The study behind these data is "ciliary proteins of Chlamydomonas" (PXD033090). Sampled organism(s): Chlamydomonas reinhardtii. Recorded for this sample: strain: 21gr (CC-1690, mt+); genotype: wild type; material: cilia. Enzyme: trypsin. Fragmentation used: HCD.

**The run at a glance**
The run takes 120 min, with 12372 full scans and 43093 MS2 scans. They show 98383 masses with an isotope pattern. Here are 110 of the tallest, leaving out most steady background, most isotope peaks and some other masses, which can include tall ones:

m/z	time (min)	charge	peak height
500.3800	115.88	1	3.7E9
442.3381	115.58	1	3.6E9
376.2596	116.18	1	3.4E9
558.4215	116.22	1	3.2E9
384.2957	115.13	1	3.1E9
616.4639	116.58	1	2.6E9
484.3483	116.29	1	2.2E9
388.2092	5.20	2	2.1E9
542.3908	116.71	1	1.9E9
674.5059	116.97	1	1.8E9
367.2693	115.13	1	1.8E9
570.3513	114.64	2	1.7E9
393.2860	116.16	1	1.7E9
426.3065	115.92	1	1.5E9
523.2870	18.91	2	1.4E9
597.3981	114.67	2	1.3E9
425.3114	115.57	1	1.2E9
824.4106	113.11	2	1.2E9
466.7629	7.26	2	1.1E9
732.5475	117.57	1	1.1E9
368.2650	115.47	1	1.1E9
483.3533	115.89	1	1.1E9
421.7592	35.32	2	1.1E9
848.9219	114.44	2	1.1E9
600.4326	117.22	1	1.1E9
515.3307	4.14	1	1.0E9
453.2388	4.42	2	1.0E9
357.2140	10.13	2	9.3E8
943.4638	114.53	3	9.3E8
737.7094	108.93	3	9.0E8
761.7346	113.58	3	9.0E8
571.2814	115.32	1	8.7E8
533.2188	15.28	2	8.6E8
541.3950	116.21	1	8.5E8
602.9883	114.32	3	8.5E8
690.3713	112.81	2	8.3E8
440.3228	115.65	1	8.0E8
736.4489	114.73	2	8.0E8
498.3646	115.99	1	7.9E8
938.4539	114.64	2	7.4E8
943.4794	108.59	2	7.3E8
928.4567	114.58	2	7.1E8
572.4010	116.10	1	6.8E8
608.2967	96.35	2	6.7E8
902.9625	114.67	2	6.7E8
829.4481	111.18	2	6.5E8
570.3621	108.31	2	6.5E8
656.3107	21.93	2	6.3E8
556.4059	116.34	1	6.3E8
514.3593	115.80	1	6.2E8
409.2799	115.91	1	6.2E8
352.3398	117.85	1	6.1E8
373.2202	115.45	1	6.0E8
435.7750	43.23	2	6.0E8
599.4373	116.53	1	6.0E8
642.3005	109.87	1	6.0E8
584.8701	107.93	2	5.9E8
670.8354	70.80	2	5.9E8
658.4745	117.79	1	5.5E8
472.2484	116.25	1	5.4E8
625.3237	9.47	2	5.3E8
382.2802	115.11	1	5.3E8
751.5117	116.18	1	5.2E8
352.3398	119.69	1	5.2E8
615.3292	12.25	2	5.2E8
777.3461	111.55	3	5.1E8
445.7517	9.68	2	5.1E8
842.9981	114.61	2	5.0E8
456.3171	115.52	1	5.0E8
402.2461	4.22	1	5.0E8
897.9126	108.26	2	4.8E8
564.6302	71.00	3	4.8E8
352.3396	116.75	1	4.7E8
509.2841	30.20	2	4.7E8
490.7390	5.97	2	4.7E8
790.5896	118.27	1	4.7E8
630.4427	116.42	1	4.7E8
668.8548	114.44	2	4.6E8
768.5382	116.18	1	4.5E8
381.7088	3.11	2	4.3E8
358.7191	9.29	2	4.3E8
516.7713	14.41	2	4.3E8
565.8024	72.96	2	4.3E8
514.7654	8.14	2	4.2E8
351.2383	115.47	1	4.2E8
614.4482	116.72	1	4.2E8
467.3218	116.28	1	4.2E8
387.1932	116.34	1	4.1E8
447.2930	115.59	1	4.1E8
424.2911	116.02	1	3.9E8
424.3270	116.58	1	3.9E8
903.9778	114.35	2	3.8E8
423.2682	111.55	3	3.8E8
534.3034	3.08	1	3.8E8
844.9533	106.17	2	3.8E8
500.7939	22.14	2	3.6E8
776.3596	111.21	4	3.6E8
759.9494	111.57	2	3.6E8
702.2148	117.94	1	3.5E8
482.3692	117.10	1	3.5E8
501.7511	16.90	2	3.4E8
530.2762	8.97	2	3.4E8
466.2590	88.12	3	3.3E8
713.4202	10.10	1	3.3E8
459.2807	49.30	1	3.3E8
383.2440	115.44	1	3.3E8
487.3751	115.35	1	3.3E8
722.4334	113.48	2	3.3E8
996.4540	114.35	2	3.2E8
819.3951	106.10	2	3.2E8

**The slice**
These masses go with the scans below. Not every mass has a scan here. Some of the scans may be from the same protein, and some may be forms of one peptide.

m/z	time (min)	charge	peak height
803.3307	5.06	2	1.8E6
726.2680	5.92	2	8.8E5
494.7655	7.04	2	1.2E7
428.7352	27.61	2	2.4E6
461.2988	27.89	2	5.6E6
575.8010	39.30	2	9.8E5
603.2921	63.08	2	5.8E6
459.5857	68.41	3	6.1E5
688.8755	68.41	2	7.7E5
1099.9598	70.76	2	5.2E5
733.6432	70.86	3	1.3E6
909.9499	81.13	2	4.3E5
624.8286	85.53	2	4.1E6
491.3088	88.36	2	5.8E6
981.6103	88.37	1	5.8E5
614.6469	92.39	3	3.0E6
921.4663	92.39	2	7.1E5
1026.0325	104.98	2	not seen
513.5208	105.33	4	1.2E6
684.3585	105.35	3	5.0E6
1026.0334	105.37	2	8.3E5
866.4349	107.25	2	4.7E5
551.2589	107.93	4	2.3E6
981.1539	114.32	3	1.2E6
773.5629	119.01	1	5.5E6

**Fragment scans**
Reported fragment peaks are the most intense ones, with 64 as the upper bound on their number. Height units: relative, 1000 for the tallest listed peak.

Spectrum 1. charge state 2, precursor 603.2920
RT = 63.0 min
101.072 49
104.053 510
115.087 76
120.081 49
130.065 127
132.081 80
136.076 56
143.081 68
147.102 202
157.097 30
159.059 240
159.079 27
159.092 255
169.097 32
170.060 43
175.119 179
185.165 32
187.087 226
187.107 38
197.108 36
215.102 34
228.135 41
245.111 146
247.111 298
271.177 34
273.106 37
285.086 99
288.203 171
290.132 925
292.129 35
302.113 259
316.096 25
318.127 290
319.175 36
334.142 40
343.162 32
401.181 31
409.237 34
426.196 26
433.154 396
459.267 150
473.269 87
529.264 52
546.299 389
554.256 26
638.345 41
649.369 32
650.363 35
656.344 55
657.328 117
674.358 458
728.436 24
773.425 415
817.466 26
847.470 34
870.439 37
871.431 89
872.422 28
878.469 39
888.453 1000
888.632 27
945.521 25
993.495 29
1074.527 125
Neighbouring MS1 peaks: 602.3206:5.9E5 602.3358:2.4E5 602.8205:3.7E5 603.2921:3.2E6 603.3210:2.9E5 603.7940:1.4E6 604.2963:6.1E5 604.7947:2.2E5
Peak identities: 101.072 = Q immonium; 104.053 = M immonium; 159.092 = W immonium; 175.119 = y_1; 187.107 = internal DV-CO; 215.102 = internal DV; 228.135 = internal VQ; 271.177 = y_2-NH3; 288.203 = y_2; 290.132 = a_2; 302.113 = internal WD; 318.127 = b_2; 343.162 = internal DVQ; 401.181 = internal WDV; 433.154 = b_3; 459.267 = y_4; 546.299 = y_5; 656.344 = y_6-H2O; 657.328 = y_6-NH3; 674.358 = y_6; 773.425 = y_7; 870.439 = y_8-H2O; 871.431 = y_8-NH3; 888.453 = y_8; 1074.527 = y_9
Peptide matches: {"MWDVQSGNLR": "secure, 99%"}
Protein: Uncharacterized protein (CHLRE_12g552900v5, A0A2K3D611)

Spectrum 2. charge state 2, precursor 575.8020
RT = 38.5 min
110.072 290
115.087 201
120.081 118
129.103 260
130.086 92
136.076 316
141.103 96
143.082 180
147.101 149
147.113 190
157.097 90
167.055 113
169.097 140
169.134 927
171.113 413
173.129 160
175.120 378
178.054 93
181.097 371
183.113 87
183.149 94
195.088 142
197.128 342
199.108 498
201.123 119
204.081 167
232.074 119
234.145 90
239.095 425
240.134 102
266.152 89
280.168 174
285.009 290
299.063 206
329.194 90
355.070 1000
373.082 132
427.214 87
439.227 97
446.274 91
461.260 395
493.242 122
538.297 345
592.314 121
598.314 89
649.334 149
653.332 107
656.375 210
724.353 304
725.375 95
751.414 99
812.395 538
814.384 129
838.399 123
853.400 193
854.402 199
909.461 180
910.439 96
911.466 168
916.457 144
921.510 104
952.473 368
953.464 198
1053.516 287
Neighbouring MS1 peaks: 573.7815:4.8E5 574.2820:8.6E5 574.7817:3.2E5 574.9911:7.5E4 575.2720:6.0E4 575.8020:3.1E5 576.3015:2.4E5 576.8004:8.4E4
Peak identities: 115.087 = a_2; 129.103 = y_1-H2O; 130.086 = y_1-NH3; 136.076 = Y immonium; 143.082 = b_2; 147.113 = y_1; 234.145 = y_2; 240.134 = b_3; 493.242 = y_4; 592.314 = y_5; 649.334 = y_6; 812.395 = y_7; 911.466 = y_8
Peptide matches: {"AAPVYGVC(cam)VSK": "secure, 99%"}
Protein: Uncharacterized protein (CHLRE_12g552900v5, A0A2K3D611)

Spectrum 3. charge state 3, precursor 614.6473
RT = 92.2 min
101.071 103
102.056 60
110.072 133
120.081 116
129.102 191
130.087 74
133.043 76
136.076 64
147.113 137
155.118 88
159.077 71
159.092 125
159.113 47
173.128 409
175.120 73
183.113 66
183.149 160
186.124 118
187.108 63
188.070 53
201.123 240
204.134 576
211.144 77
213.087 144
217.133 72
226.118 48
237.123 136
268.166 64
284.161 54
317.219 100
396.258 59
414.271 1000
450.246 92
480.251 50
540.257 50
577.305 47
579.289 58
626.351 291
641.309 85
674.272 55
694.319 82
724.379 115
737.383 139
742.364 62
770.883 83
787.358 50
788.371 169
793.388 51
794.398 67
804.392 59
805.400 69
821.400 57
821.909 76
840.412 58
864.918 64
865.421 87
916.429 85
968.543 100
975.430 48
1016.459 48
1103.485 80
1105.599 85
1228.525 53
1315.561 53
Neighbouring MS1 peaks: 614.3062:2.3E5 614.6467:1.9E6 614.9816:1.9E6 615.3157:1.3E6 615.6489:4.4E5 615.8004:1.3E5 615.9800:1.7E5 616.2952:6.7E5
Peak identities: 101.071 = Q immonium; 110.072 = H immonium; 120.081 = F immonium; 129.102 = y_1-H2O; 130.087 = y_1-NH3; 133.043 = C(cam) immonium; 147.113 = y_1; 159.077 = internal TG; 159.113 = y_3^2; 173.128 = a_2; 183.113 = b_2-H2O; 183.149 = internal PL-CO; 186.124 = y_2-H2O; 187.108 = y_2-NH3; 201.123 = b_2; 204.134 = y_2; 211.144 = internal PL; 213.087 = internal PD; 226.118 = internal QP; 268.166 = internal PLG; 284.161 = b_3-H2O; 317.219 = y_3; 396.258 = y_4-H2O; 414.271 = y_4; 626.351 = y_6; 737.383 = y_7-NH3; 742.364 = y_13^2; 770.883 = y_14^2; 821.400 = y_15^2; 821.909 = y_15^2 13C; 864.918 = y_16^2; 865.421 = y_16^2 13C; 968.543 = y_9; 975.430 = b_9; 1105.599 = y_10
Peptide matches: {"ISTGAC(cam)FHTIQPDPLGK": "secure, 99%"}
Protein: Uncharacterized protein (CHLRE_12g552900v5, A0A2K3D611)

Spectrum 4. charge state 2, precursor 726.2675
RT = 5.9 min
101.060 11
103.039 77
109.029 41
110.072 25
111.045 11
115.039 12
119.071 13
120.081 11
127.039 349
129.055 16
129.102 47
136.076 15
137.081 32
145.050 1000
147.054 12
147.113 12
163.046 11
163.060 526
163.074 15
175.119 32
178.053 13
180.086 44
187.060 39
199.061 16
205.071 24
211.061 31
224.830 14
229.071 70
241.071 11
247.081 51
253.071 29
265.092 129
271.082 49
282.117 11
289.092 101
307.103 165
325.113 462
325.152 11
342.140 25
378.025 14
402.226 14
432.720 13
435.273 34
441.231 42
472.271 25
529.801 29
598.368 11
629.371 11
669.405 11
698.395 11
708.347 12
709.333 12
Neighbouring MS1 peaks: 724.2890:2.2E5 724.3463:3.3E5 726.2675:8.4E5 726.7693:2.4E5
Peak identities: nothing assigned
Peptide matches: no confident match

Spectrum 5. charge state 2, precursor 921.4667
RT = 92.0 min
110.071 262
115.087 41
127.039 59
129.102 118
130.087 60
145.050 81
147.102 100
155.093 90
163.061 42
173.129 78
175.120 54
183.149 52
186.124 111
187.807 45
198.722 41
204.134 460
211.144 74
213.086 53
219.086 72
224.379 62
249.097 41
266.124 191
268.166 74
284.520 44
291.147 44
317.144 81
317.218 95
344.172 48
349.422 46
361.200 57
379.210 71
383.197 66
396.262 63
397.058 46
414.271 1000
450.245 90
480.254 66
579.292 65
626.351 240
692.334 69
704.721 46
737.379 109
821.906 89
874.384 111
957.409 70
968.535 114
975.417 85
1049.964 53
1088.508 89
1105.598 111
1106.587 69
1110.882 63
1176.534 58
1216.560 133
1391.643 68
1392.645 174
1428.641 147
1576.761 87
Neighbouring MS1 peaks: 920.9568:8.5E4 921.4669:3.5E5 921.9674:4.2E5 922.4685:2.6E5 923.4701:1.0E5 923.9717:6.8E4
Same neutral mass as scan 3, at another charge and at about the same time. Recurring here: scan 3's b_9, y_2, y_3, y_4, y_6, y_9 and y_10.
Peak identities: 110.071 = H immonium; 129.102 = y_1-H2O; 130.087 = y_1-NH3; 173.129 = a_2; 183.149 = internal PL-CO; 186.124 = y_2-H2O; 204.134 = y_2; 211.144 = internal PL; 213.086 = internal PD; 268.166 = internal PLG; 317.144 = internal STGA; 317.218 = y_3; 396.262 = y_4-H2O; 414.271 = y_4; 480.254 = internal HTIQ; 626.351 = y_6; 737.379 = y_7-NH3; 874.384 = b_8; 957.409 = b_9-H2O; 968.535 = y_9; 975.417 = b_9; 1088.508 = b_10; 1105.598 = y_10; 1216.560 = b_11; 1428.641 = b_13
Peptide matches: {"ISTGAC(cam)FHTIQPDPLGK": "secure, 99%"}
Protein: Uncharacterized protein (CHLRE_12g552900v5, A0A2K3D611)

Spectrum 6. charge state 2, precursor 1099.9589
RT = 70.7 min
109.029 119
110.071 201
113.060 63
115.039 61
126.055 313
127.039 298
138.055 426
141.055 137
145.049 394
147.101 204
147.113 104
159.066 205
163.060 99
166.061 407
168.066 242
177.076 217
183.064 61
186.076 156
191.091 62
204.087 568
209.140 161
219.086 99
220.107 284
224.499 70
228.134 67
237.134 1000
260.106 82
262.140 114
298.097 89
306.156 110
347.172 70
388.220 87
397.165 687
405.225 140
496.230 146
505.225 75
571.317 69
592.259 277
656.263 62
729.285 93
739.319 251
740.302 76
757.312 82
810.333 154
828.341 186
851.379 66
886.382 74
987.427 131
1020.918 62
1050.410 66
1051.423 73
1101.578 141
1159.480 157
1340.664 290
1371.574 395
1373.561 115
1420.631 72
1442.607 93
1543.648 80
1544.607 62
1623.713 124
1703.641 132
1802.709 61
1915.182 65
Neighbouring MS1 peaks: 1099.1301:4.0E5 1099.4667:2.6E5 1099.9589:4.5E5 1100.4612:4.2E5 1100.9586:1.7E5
Peak identities: 110.071 = H immonium; 147.113 = y_1; 209.140 = a_2; 237.134 = b_2; 260.106 = internal C(cam)V; 262.140 = y_2; 298.097 = internal HC(cam); 397.165 = b_3; 496.230 = b_4; 505.225 = y_5; 592.259 = y_6; 656.263 = b_5; 739.319 = y_7; 757.312 = b_6; 810.333 = b_7-H2O; 828.341 = b_7; 886.382 = y_8; 987.427 = y_9; 1050.410 = y_19^2; 1159.480 = y_11; 1371.574 = y_13; 1442.607 = y_14; 1543.648 = y_15
Peptide matches: {"VHC(cam)VC(cam)TAPDGDTFFSGGEDK": "secure, 99%"}
Protein: Uncharacterized protein (CHLRE_12g552900v5, A0A2K3D611)

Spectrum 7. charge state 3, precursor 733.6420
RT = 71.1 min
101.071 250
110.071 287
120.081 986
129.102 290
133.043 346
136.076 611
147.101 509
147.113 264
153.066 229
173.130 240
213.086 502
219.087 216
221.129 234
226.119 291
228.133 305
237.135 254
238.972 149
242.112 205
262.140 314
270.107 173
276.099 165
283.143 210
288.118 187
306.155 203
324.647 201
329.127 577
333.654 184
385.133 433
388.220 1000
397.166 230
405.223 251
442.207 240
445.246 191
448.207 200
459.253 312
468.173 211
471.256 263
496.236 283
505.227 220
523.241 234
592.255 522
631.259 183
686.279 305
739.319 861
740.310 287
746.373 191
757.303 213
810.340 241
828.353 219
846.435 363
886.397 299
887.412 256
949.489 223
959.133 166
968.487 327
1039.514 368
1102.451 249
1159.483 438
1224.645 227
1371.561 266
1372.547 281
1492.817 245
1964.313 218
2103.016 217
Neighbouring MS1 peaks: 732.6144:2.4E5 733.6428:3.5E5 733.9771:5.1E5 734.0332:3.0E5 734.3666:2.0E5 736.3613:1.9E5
The same neutral mass as scan 6, in a different charge state and at about the same time. The peaks in common include that scan's y_1, y_2, y_5, y_6, y_7, y_8, y_11 and y_13.
Peak identities: 110.071 = H immonium; 120.081 = F immonium; 129.102 = y_1-H2O; 133.043 = C(cam) immonium; 147.113 = y_1; 237.135 = b_2; 262.140 = y_2; 270.107 = internal PDG; 288.118 = y_6-NH3^2; 385.133 = internal PDGD; 397.166 = b_3; 448.207 = y_4; 496.236 = b_4; 505.227 = y_5; 592.255 = y_6; 686.279 = y_13^2; 739.319 = y_7; 757.303 = b_6; 810.340 = b_7-H2O; 828.353 = b_7; 886.397 = y_8; 1102.451 = y_10; 1159.483 = y_11; 1371.561 = y_13
Peptide matches: {"VHC(cam)VC(cam)TAPDGDTFFSGGEDK": "secure, 99%"}
Protein: Uncharacterized protein (CHLRE_12g552900v5, A0A2K3D611)

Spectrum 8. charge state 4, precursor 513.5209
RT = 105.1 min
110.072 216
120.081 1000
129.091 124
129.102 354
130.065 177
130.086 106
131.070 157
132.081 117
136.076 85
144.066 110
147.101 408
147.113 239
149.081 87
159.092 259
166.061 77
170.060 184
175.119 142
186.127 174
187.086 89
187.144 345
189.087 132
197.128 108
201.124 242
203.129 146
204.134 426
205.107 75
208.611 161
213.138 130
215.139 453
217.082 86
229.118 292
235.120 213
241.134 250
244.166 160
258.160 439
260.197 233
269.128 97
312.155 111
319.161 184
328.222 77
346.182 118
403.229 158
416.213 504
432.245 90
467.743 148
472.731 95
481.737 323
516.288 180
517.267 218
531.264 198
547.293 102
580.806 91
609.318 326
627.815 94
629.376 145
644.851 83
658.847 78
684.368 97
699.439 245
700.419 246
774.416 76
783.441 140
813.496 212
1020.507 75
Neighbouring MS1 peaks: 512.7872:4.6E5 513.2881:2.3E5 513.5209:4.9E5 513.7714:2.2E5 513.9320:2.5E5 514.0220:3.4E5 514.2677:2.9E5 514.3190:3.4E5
Peak identities: 110.072 = H immonium; 120.081 = F immonium; 129.102 = y_1-H2O; 130.086 = y_1-NH3; 147.113 = y_1; 189.087 = a_2; 204.134 = y_2; 208.611 = y_4^2; 217.082 = b_2; 312.155 = b_3-H2O; 319.161 = y_3; 416.213 = y_4; 472.731 = b_9-H2O^2; 481.737 = b_9^2; 580.806 = b_11^2; 609.318 = b_12^2; 658.847 = b_13^2
Peptide matches: {"DTLIGHTSHVVGVAFTPDGK": "secure, 99%"}
Protein: Uncharacterized protein (CHLRE_12g552900v5, A0A2K3D611)
Looks chimeric with: TLLALVAGGGR/2 at m/z 514.32, with 175.119 = y_1; 215.139 = b_2; 328.222 = b_3; 346.182 = y_4; 516.288 = y_6; 629.376 = y_7; 813.496 = y_9

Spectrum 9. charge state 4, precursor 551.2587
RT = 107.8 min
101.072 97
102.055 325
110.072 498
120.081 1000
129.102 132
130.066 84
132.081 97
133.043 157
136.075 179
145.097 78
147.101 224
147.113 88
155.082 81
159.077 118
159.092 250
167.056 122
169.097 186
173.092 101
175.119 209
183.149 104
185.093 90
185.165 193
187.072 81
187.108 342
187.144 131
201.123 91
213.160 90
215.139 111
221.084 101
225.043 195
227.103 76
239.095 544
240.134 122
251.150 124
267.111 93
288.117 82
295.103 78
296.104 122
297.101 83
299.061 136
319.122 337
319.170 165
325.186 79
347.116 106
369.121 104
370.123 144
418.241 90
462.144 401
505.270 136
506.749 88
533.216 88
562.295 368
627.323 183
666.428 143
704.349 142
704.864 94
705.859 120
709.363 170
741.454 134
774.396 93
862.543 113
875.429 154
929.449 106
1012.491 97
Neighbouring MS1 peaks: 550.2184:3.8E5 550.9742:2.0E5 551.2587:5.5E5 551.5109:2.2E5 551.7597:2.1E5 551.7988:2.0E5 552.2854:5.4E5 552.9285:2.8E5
Peak identities: 101.072 = Q immonium; 102.055 = E immonium; 110.072 = H immonium; 120.081 = F immonium; 129.102 = y_1-H2O; 133.043 = a_1; 147.113 = y_1; 159.092 = W immonium; 187.108 = y_2-NH3; 288.117 = internal ETG; 319.122 = a_2; 347.116 = b_2; 462.144 = b_3; 506.749 = y_9^2; 627.323 = y_6; 705.859 = y_13^2; 774.396 = y_7; 875.429 = y_8; 1012.491 = y_9
Peptide matches: {"C(cam)WDVETGEVLHTFTGHQGK isolated at M+1": "probable, 90%"}
Protein: Uncharacterized protein (CHLRE_12g552900v5, A0A2K3D611)

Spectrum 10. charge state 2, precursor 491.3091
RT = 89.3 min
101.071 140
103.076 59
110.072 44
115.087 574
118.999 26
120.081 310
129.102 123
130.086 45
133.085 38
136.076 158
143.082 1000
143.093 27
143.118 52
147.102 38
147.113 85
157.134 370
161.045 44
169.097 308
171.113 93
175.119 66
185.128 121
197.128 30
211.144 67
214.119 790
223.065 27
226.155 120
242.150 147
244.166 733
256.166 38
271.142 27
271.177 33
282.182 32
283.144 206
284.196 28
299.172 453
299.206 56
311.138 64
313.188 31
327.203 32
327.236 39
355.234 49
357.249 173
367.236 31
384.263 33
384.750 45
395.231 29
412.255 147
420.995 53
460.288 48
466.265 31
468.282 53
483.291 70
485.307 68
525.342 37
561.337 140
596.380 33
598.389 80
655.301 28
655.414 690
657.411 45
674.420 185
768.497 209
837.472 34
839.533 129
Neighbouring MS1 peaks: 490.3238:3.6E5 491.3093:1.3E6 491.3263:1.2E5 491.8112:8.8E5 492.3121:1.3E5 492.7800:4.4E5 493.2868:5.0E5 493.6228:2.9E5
Peak identities: 101.071 = Q immonium; 115.087 = a_2; 129.102 = y_1-H2O; 130.086 = y_1-NH3; 143.082 = b_2; 143.118 = internal LG-CO; 147.113 = y_1; 157.134 = internal AL-CO; 171.113 = internal LG; 185.128 = internal AL; 211.144 = internal LP; 214.119 = b_3; 226.155 = y_2-H2O; 242.150 = internal LQ; 244.166 = y_2; 256.166 = internal AAL; 284.196 = internal LGL; 299.172 = internal GLQ; 299.206 = a_4; 313.188 = internal AALG; 327.203 = b_4; 355.234 = internal LQL; 357.249 = y_3; 384.750 = y_7^2; 412.255 = internal LGLQ; 468.282 = y_4-NH3; 485.307 = y_4; 598.389 = y_5; 655.414 = y_6; 768.497 = y_7; 839.533 = y_8
Peptide matches: {"AAALGLQLPK": "secure, 99%"}
Protein: Uncharacterized protein (CHLRE_12g552900v5, A0A2K3D611)

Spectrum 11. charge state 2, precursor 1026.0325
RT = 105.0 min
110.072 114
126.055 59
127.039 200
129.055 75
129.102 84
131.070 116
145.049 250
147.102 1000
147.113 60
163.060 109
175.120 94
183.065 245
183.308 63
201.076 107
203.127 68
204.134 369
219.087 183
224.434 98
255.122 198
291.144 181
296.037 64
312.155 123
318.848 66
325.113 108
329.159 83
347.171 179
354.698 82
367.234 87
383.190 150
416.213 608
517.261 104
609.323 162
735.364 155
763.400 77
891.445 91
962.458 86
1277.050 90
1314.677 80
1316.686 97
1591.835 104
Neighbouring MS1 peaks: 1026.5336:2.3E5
Same neutral mass as scan 8, in a different charge state and at about the same time. Shared peaks include that scan's b_12^2, y_1, y_2 and y_4.
Peak identities: 110.072 = H immonium; 129.102 = y_1-H2O; 147.113 = y_1; 204.134 = y_2; 312.155 = b_3-H2O; 416.213 = y_4; 517.261 = y_5; 609.323 = b_12^2; 735.364 = y_7; 891.445 = y_9; 962.458 = b_9; 1316.686 = b_13
Peptide matches: {"DTLIGHTSHVVGVAFTPDGK": "probable, 90%"}
Protein: Uncharacterized protein (CHLRE_12g552900v5, A0A2K3D611)

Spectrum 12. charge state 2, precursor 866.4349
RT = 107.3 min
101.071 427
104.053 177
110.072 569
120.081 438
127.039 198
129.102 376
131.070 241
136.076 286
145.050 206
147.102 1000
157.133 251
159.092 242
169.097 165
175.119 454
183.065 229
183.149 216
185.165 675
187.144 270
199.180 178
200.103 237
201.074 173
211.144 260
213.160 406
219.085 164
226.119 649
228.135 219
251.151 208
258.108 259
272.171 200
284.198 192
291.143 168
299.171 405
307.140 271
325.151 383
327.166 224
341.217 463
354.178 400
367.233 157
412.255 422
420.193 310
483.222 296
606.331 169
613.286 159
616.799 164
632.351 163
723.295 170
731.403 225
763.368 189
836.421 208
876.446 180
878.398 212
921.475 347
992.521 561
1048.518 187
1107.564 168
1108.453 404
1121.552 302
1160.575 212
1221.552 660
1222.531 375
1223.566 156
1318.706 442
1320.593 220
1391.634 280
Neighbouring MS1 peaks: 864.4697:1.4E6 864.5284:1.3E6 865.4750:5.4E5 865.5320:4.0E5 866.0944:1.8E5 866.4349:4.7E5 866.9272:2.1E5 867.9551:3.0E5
Peak identities: 101.071 = Q immonium; 104.053 = M immonium; 175.119 = y_1; 185.165 = a_2; 213.160 = b_2; 284.198 = internal AVL; 299.171 = internal VQA; 341.217 = b_3; 412.255 = b_4; 763.368 = y_6; 878.398 = y_7; 1108.453 = y_9; 1221.552 = y_10; 1320.593 = y_11; 1391.634 = y_12
Peptide matches: {"IVQAVLDDDMESLQR": "secure, 99%"}
Protein: Ion transport domain-containing protein (CHLRE_10g420500v5, A0A2K3D953)

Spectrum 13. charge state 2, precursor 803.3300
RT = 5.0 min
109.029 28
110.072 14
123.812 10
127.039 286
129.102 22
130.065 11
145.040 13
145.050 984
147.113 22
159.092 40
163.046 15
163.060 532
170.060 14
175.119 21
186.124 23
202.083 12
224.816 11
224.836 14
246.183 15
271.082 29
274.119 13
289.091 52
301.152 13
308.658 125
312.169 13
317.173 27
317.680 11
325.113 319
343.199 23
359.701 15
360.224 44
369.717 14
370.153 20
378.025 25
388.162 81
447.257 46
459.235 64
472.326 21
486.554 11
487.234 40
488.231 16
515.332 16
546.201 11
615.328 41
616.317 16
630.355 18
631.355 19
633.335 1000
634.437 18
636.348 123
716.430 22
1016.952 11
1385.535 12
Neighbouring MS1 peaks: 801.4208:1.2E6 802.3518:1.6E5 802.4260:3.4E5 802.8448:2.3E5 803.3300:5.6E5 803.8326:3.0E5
Peak identities: nothing assigned
Peptide matches: no reliable match

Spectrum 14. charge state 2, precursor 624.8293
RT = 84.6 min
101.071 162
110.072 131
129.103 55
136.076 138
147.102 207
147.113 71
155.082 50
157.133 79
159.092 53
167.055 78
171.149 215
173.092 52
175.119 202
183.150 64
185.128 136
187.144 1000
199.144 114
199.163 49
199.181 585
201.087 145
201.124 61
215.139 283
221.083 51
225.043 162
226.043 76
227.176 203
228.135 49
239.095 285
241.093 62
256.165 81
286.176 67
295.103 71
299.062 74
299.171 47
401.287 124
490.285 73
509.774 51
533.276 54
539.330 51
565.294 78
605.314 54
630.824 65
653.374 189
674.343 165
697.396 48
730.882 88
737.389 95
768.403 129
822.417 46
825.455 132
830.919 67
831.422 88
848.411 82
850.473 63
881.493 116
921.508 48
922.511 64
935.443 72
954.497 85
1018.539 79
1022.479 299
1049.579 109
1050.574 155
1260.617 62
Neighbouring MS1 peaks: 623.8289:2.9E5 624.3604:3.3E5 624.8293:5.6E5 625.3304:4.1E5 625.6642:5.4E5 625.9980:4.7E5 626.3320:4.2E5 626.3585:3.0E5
Peak identities: 129.103 = y_1-H2O; 147.113 = y_1; 159.092 = W immonium; 199.181 = a_2; 227.176 = b_2; 490.285 = y_4; 605.314 = y_5; 848.411 = y_7; 935.443 = y_8; 1022.479 = y_9
Peptide matches: {"LLSSGWDETIK": "secure, 99%"}
Protein: Uncharacterized protein (CHLRE_12g552900v5, A0A2K3D611)
Looks chimeric with: TLAELSGGQHLDHDLIR/3 at m/z 625.66, with 175.119 = y_1; 215.139 = b_2; 286.176 = b_3; 401.287 = y_3; 653.374 = y_5; 768.403 = y_6; 1018.539 = y_8

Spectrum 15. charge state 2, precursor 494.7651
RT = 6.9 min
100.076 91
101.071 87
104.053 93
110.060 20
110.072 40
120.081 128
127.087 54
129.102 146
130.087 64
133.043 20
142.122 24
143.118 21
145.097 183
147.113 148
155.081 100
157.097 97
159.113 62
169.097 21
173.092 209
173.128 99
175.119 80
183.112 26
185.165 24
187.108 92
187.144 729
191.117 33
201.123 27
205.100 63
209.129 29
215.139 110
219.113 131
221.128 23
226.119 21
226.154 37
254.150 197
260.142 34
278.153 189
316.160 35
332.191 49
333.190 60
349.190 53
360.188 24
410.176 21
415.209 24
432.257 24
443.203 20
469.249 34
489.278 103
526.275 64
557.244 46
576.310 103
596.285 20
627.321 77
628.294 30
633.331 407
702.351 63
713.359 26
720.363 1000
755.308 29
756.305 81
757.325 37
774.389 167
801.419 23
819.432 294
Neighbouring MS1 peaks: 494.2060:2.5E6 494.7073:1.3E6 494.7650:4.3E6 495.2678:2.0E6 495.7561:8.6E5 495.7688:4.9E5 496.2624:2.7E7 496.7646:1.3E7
Peak identities: 110.072 = H immonium; 120.081 = F immonium; 129.102 = y_1-H2O; 130.087 = y_1-NH3; 147.113 = y_1; 187.144 = a_2; 201.123 = y_2-NH3; 215.139 = b_2; 332.191 = y_3; 410.176 = internal TGHN; 443.203 = internal FTGH; 469.249 = y_4; 526.275 = y_5; 627.321 = y_6; 774.389 = y_7
Peptide matches: {"TIFTGHNAK": "probable, 95%"}
Protein: Uncharacterized protein (CHLRE_12g552900v5, A0A2K3D611)

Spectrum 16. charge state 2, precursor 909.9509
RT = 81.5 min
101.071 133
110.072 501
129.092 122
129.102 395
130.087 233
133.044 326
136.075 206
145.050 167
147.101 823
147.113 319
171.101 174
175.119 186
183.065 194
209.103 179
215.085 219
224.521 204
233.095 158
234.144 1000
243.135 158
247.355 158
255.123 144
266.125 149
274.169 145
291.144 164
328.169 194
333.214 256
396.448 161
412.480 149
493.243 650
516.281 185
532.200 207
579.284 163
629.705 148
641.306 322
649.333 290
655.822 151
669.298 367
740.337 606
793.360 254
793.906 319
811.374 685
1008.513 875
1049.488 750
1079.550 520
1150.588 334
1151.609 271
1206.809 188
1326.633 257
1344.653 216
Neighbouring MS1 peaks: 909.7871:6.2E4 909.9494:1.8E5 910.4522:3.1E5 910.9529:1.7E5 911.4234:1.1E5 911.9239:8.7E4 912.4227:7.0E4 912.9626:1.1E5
Compared with scan 2, this peptide measures about 668.30 Da heavier. Shared peaks include scan 2's y_1, y_2, y_4 and y_6. Shifted by that mass: that scan's b_2 to 811.374 (b_8 here).
Peak identities: 110.072 = H immonium; 129.102 = y_1-H2O; 130.087 = y_1-NH3; 133.044 = C(cam) immonium; 136.075 = Y immonium; 147.113 = y_1; 209.103 = internal HA; 215.085 = b_2-H2O; 233.095 = b_2; 234.144 = y_2; 243.135 = internal LE; 266.125 = internal GHA; 328.169 = b_3-H2O; 333.214 = y_3; 493.243 = y_4; 516.281 = internal PVYGV; 641.306 = a_6; 649.333 = y_6; 669.298 = b_6; 740.337 = b_7; 793.360 = b_8-H2O; 793.906 = y_15^2; 811.374 = b_8; 1008.513 = y_9; 1079.550 = y_10; 1150.588 = y_11; 1326.633 = b_13; 1344.653 = y_13
Peptide matches: {"MTLEGHAAPVYGVC(cam)VSK": "secure, 99%"}
Protein: Uncharacterized protein (CHLRE_12g552900v5, A0A2K3D611)

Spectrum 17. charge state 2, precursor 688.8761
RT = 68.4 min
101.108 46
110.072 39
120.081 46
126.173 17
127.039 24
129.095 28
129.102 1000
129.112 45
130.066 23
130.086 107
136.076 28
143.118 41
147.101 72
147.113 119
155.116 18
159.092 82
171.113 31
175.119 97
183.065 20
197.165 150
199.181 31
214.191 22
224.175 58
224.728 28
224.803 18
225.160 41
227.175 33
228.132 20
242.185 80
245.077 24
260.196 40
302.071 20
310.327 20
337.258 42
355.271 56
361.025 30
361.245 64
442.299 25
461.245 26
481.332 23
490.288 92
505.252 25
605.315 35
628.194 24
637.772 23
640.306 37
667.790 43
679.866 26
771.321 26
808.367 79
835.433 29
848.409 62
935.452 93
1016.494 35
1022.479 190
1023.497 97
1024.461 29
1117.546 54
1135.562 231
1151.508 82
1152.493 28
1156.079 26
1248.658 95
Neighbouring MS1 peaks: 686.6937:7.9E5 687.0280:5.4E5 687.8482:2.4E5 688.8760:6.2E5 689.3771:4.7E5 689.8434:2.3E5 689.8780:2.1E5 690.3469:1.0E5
Against scan 14, this peptide measures about 128.09 Da heavier. Shared peaks include scan 14's y_1, y_4, y_5, y_7, y_8 and y_9. Moved by the same mass: that scan's b_2 to 355.271 (b_3 here).
Peak identities: 101.108 = a_1; 129.102 = y_1-H2O; 130.086 = y_1-NH3; 147.113 = y_1; 159.092 = W immonium; 199.181 = internal LL-CO; 214.191 = a_2; 224.175 = b_2-H2O; 225.160 = b_2-NH3; 227.175 = internal LL; 242.185 = b_2; 245.077 = internal DE; 260.196 = y_2; 337.258 = b_3-H2O; 355.271 = b_3; 361.245 = y_3; 442.299 = b_4; 490.288 = y_4; 605.315 = y_5; 679.866 = prec-H2O^2; 848.409 = y_7; 935.452 = y_8; 1016.494 = b_9; 1022.479 = y_9; 1117.546 = b_10; 1135.562 = y_10; 1248.658 = y_11
Peptide matches: {"KLLSSGWDETIK": "secure, 99%"}
Protein: Uncharacterized protein (CHLRE_12g552900v5, A0A2K3D611)

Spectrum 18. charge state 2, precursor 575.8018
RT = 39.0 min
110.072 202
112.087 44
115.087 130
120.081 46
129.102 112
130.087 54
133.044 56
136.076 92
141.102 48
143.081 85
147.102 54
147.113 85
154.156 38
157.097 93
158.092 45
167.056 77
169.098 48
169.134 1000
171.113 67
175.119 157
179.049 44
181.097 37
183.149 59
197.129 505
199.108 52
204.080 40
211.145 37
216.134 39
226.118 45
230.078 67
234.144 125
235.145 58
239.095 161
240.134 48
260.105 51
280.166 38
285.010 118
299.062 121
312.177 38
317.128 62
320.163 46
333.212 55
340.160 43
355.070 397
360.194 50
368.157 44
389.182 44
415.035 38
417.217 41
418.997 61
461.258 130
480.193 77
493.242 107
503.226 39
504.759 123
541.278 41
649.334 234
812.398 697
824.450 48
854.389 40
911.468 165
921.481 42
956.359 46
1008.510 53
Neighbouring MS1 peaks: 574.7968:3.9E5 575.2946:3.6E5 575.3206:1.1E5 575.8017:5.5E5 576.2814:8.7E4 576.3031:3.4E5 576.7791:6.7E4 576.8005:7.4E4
Same precursor as scan 2. Shared peaks include that scan's b_2, b_3, y_1, y_2, y_4, y_6, y_7 and y_8.
Peak identities: 115.087 = a_2; 129.102 = y_1-H2O; 130.087 = y_1-NH3; 133.044 = C(cam) immonium; 136.076 = Y immonium; 143.081 = b_2; 147.113 = y_1; 216.134 = y_2-H2O; 234.144 = y_2; 240.134 = b_3; 317.128 = internal GVC(cam); 320.163 = internal VYG; 333.212 = y_3; 360.194 = internal PVY; 480.193 = internal YGVC(cam); 493.242 = y_4; 504.759 = y_9^2; 541.278 = b_6-H2O; 649.334 = y_6; 812.398 = y_7; 911.468 = y_8; 1008.510 = y_9
Peptide matches: {"AAPVYGVC(cam)VSK": "secure, 99%"}
Protein: Uncharacterized protein (CHLRE_12g552900v5, A0A2K3D611)

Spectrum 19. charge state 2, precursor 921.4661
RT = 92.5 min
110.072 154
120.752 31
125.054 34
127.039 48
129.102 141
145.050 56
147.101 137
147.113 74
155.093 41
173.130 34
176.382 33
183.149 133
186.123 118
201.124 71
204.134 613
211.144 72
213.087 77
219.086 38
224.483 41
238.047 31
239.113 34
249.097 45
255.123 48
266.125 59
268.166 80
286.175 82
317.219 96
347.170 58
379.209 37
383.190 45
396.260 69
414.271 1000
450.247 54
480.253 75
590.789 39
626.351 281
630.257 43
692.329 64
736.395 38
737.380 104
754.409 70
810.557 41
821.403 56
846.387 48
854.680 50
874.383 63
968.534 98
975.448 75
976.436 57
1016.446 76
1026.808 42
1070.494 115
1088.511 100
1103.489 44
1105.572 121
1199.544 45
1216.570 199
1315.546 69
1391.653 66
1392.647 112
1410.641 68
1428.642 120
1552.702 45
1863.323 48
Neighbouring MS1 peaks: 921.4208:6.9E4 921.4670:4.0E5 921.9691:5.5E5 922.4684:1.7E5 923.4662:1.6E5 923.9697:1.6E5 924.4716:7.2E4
The same precursor as scan 5. Recurring here: scan 5's b_10, b_11, b_13, y_2, y_3, y_4, y_6 and y_9.
Peak identities: 110.072 = H immonium; 129.102 = y_1-H2O; 147.113 = y_1; 173.130 = a_2; 183.149 = internal PL-CO; 186.123 = y_2-H2O; 201.124 = b_2; 204.134 = y_2; 211.144 = internal PL; 213.087 = internal PD; 239.113 = internal HT; 268.166 = internal PLG; 317.219 = y_3; 383.190 = internal DPLG; 396.260 = y_4-H2O; 414.271 = y_4; 480.253 = internal HTIQ; 626.351 = y_6; 736.395 = y_7-H2O; 737.380 = y_7-NH3; 754.409 = y_7; 821.403 = y_15^2; 846.387 = a_8; 874.383 = b_8; 968.534 = y_9; 975.448 = b_9; 1070.494 = b_10-H2O; 1088.511 = b_10; 1199.544 = b_11-NH3; 1216.570 = b_11; 1410.641 = b_13-H2O; 1428.642 = b_13
Peptide matches: {"ISTGAC(cam)FHTIQPDPLGK": "secure, 99%"}
Protein: Uncharacterized protein (CHLRE_12g552900v5, A0A2K3D611)

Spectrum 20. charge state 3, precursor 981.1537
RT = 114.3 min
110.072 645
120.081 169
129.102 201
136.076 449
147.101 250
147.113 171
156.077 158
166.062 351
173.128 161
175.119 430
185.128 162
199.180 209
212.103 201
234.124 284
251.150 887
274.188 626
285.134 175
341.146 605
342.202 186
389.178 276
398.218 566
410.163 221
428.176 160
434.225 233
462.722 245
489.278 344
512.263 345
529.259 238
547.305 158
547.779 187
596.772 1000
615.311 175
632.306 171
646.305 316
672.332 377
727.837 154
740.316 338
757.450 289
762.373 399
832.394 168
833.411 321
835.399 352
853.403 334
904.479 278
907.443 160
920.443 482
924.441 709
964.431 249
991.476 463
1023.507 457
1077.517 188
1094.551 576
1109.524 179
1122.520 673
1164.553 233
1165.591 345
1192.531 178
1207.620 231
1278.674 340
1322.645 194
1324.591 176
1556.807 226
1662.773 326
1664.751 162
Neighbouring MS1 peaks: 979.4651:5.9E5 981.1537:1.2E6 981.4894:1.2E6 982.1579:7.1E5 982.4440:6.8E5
Peak identities: 110.072 = H immonium; 175.119 = y_1; 185.128 = internal LA; 341.146 = internal PDQ; 342.202 = internal EVL; 428.176 = internal PDQS; 462.722 = b_9^2; 489.278 = y_4; 512.263 = b_10^2; 547.779 = b_11^2; 740.316 = b_7; 762.373 = y_7; 833.411 = y_8; 835.399 = b_8-H2O; 853.403 = b_8; 920.443 = y_9; 924.441 = b_9; 991.476 = y_10; 1023.507 = b_10; 1094.551 = b_11; 1122.520 = y_11; 1207.620 = b_12; 1278.674 = b_13; 1322.645 = y_13; 1662.773 = y_16
Peptide matches: {"TAHSDEVLAVAIAPDQSIMASASADNSIR isolated at M+1": "secure, 99%"}
Protein: Uncharacterized protein (CHLRE_12g552900v5, A0A2K3D611)

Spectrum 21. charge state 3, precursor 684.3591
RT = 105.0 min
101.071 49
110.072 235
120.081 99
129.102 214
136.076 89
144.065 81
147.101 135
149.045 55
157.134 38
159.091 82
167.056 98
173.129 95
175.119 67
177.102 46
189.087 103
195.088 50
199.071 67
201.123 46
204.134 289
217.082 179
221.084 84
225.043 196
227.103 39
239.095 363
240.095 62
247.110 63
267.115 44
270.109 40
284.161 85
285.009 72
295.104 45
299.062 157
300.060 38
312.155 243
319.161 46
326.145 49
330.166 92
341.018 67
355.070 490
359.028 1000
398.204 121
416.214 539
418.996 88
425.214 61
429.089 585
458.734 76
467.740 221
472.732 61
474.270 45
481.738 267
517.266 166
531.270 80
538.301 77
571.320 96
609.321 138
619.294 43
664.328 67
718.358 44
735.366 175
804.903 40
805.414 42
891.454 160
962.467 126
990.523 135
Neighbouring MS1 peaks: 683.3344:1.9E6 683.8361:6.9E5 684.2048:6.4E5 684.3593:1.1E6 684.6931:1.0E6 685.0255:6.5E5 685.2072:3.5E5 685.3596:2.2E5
Same neutral mass as scan 8, at another charge and at about the same time. The peaks in common include scan 8's b_2, b_9^2, b_12^2, y_2, y_3 and y_4.
Peak identities: 110.072 = H immonium; 120.081 = F immonium; 129.102 = y_1-H2O; 189.087 = a_2; 199.071 = b_2-H2O; 204.134 = y_2; 217.082 = b_2; 270.109 = internal PDG; 312.155 = b_3-H2O; 319.161 = y_3; 326.145 = internal HTS; 330.166 = b_3; 398.204 = y_4-H2O; 416.214 = y_4; 425.214 = internal TSHV; 472.732 = b_9-H2O^2; 481.738 = b_9^2; 517.266 = y_5; 531.270 = b_10^2; 609.321 = b_12^2; 664.328 = y_6; 735.366 = y_7; 804.903 = y_16^2; 891.454 = y_9; 962.467 = b_9; 990.523 = y_10
Peptide matches: {"DTLIGHTSHVVGVAFTPDGK": "secure, 99%"}
Protein: Uncharacterized protein (CHLRE_12g552900v5, A0A2K3D611)

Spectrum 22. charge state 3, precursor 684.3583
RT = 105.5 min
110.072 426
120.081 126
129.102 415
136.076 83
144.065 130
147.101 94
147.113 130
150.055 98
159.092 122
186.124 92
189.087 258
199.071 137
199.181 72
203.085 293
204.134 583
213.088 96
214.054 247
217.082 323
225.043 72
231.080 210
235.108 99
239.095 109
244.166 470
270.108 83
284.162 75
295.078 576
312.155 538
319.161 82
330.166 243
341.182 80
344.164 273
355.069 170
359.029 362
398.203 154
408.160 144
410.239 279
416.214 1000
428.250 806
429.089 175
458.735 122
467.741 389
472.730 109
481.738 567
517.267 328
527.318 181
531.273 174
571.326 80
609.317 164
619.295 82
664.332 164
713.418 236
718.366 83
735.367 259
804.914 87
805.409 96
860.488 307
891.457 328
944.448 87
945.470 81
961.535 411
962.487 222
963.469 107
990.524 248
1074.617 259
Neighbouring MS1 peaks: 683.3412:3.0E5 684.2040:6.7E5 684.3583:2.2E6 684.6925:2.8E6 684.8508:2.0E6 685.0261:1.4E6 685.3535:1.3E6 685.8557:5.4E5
Same neutral mass as scan 8, in a different charge state and at about the same time. The peaks in common include scan 8's b_2, b_9^2, b_12^2, y_1, y_2, y_3 and y_4.
Peak identities: 110.072 = H immonium; 120.081 = F immonium; 129.102 = y_1-H2O; 147.113 = y_1; 186.124 = y_2-H2O; 189.087 = a_2; 199.071 = b_2-H2O; 204.134 = y_2; 213.088 = internal PD; 217.082 = b_2; 270.108 = internal PDG; 312.155 = b_3-H2O; 319.161 = y_3; 330.166 = b_3; 398.203 = y_4-H2O; 416.214 = y_4; 472.730 = b_9-H2O^2; 481.738 = b_9^2; 517.267 = y_5; 531.273 = b_10^2; 609.317 = b_12^2; 664.332 = y_6; 735.367 = y_7; 804.914 = y_16^2; 805.409 = y_16^2 13C; 891.457 = y_9; 990.524 = y_10
Peptide matches: {"DTLIGHTSHVVGVAFTPDGK": "secure, 99%"}
Protein: Uncharacterized protein (CHLRE_12g552900v5, A0A2K3D611)
Looks chimeric with: M(ox)M(ox)LTFSVVPSPK/2 at m/z 684.85, with 244.166 = y_2; 295.078 = b_2; 408.160 = b_3; 428.250 = y_4; 527.318 = y_5; 713.418 = y_7; 860.488 = y_8; 961.535 = y_9; 1074.617 = y_10

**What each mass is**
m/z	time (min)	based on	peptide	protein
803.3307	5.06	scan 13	unknown	-
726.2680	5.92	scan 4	unknown	-
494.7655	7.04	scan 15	TIFTGHNAK	Uncharacterized protein (A0A2K3D611)
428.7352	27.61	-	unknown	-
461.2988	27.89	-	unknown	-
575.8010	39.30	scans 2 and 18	AAPVYGVC(cam)VSK	Uncharacterized protein (A0A2K3D611)
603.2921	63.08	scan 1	MWDVQSGNLR	Uncharacterized protein (A0A2K3D611)
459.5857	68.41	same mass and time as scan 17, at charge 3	KLLSSGWDETIK	Uncharacterized protein (A0A2K3D611)
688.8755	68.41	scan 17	KLLSSGWDETIK	Uncharacterized protein (A0A2K3D611)
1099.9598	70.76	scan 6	VHC(cam)VC(cam)TAPDGDTFFSGGEDK	Uncharacterized protein (A0A2K3D611)
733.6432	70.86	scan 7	VHC(cam)VC(cam)TAPDGDTFFSGGEDK	Uncharacterized protein (A0A2K3D611)
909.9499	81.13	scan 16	MTLEGHAAPVYGVC(cam)VSK	Uncharacterized protein (A0A2K3D611)
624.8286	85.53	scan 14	LLSSGWDETIK	Uncharacterized protein (A0A2K3D611)
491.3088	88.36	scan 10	AAALGLQLPK	Uncharacterized protein (A0A2K3D611)
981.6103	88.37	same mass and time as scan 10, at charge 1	AAALGLQLPK	Uncharacterized protein (A0A2K3D611)
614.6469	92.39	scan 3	ISTGAC(cam)FHTIQPDPLGK	Uncharacterized protein (A0A2K3D611)
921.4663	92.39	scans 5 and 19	ISTGAC(cam)FHTIQPDPLGK	Uncharacterized protein (A0A2K3D611)
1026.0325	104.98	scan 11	DTLIGHTSHVVGVAFTPDGK	Uncharacterized protein (A0A2K3D611)
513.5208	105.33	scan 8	DTLIGHTSHVVGVAFTPDGK	Uncharacterized protein (A0A2K3D611)
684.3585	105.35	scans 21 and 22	DTLIGHTSHVVGVAFTPDGK	Uncharacterized protein (A0A2K3D611)
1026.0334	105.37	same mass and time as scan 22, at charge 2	DTLIGHTSHVVGVAFTPDGK	Uncharacterized protein (A0A2K3D611)
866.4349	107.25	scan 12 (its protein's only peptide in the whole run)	IVQAVLDDDMESLQR	Ion transport domain-containing protein (A0A2K3D953) (rests on one peptide)
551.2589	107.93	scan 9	C(cam)WDVETGEVLHTFTGHQGK isolated at M+1	Uncharacterized protein (A0A2K3D611)
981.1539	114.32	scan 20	TAHSDEVLAVAIAPDQSIMASASADNSIR isolated at M+1	Uncharacterized protein (A0A2K3D611)
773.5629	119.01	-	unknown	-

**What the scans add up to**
- Scans 1, 2, 3, 5, 6, 7, 8, 9, 10, 11, 14, 15, 16, 17, 18, 19, 20, 21 and 22: 12 peptides of Uncharacterized protein (CHLRE_12g552900v5, A0A2K3D611). These scans cover residues 24-33, 82-100, 134-150, 218-288 and 295-340 of its 347 residues.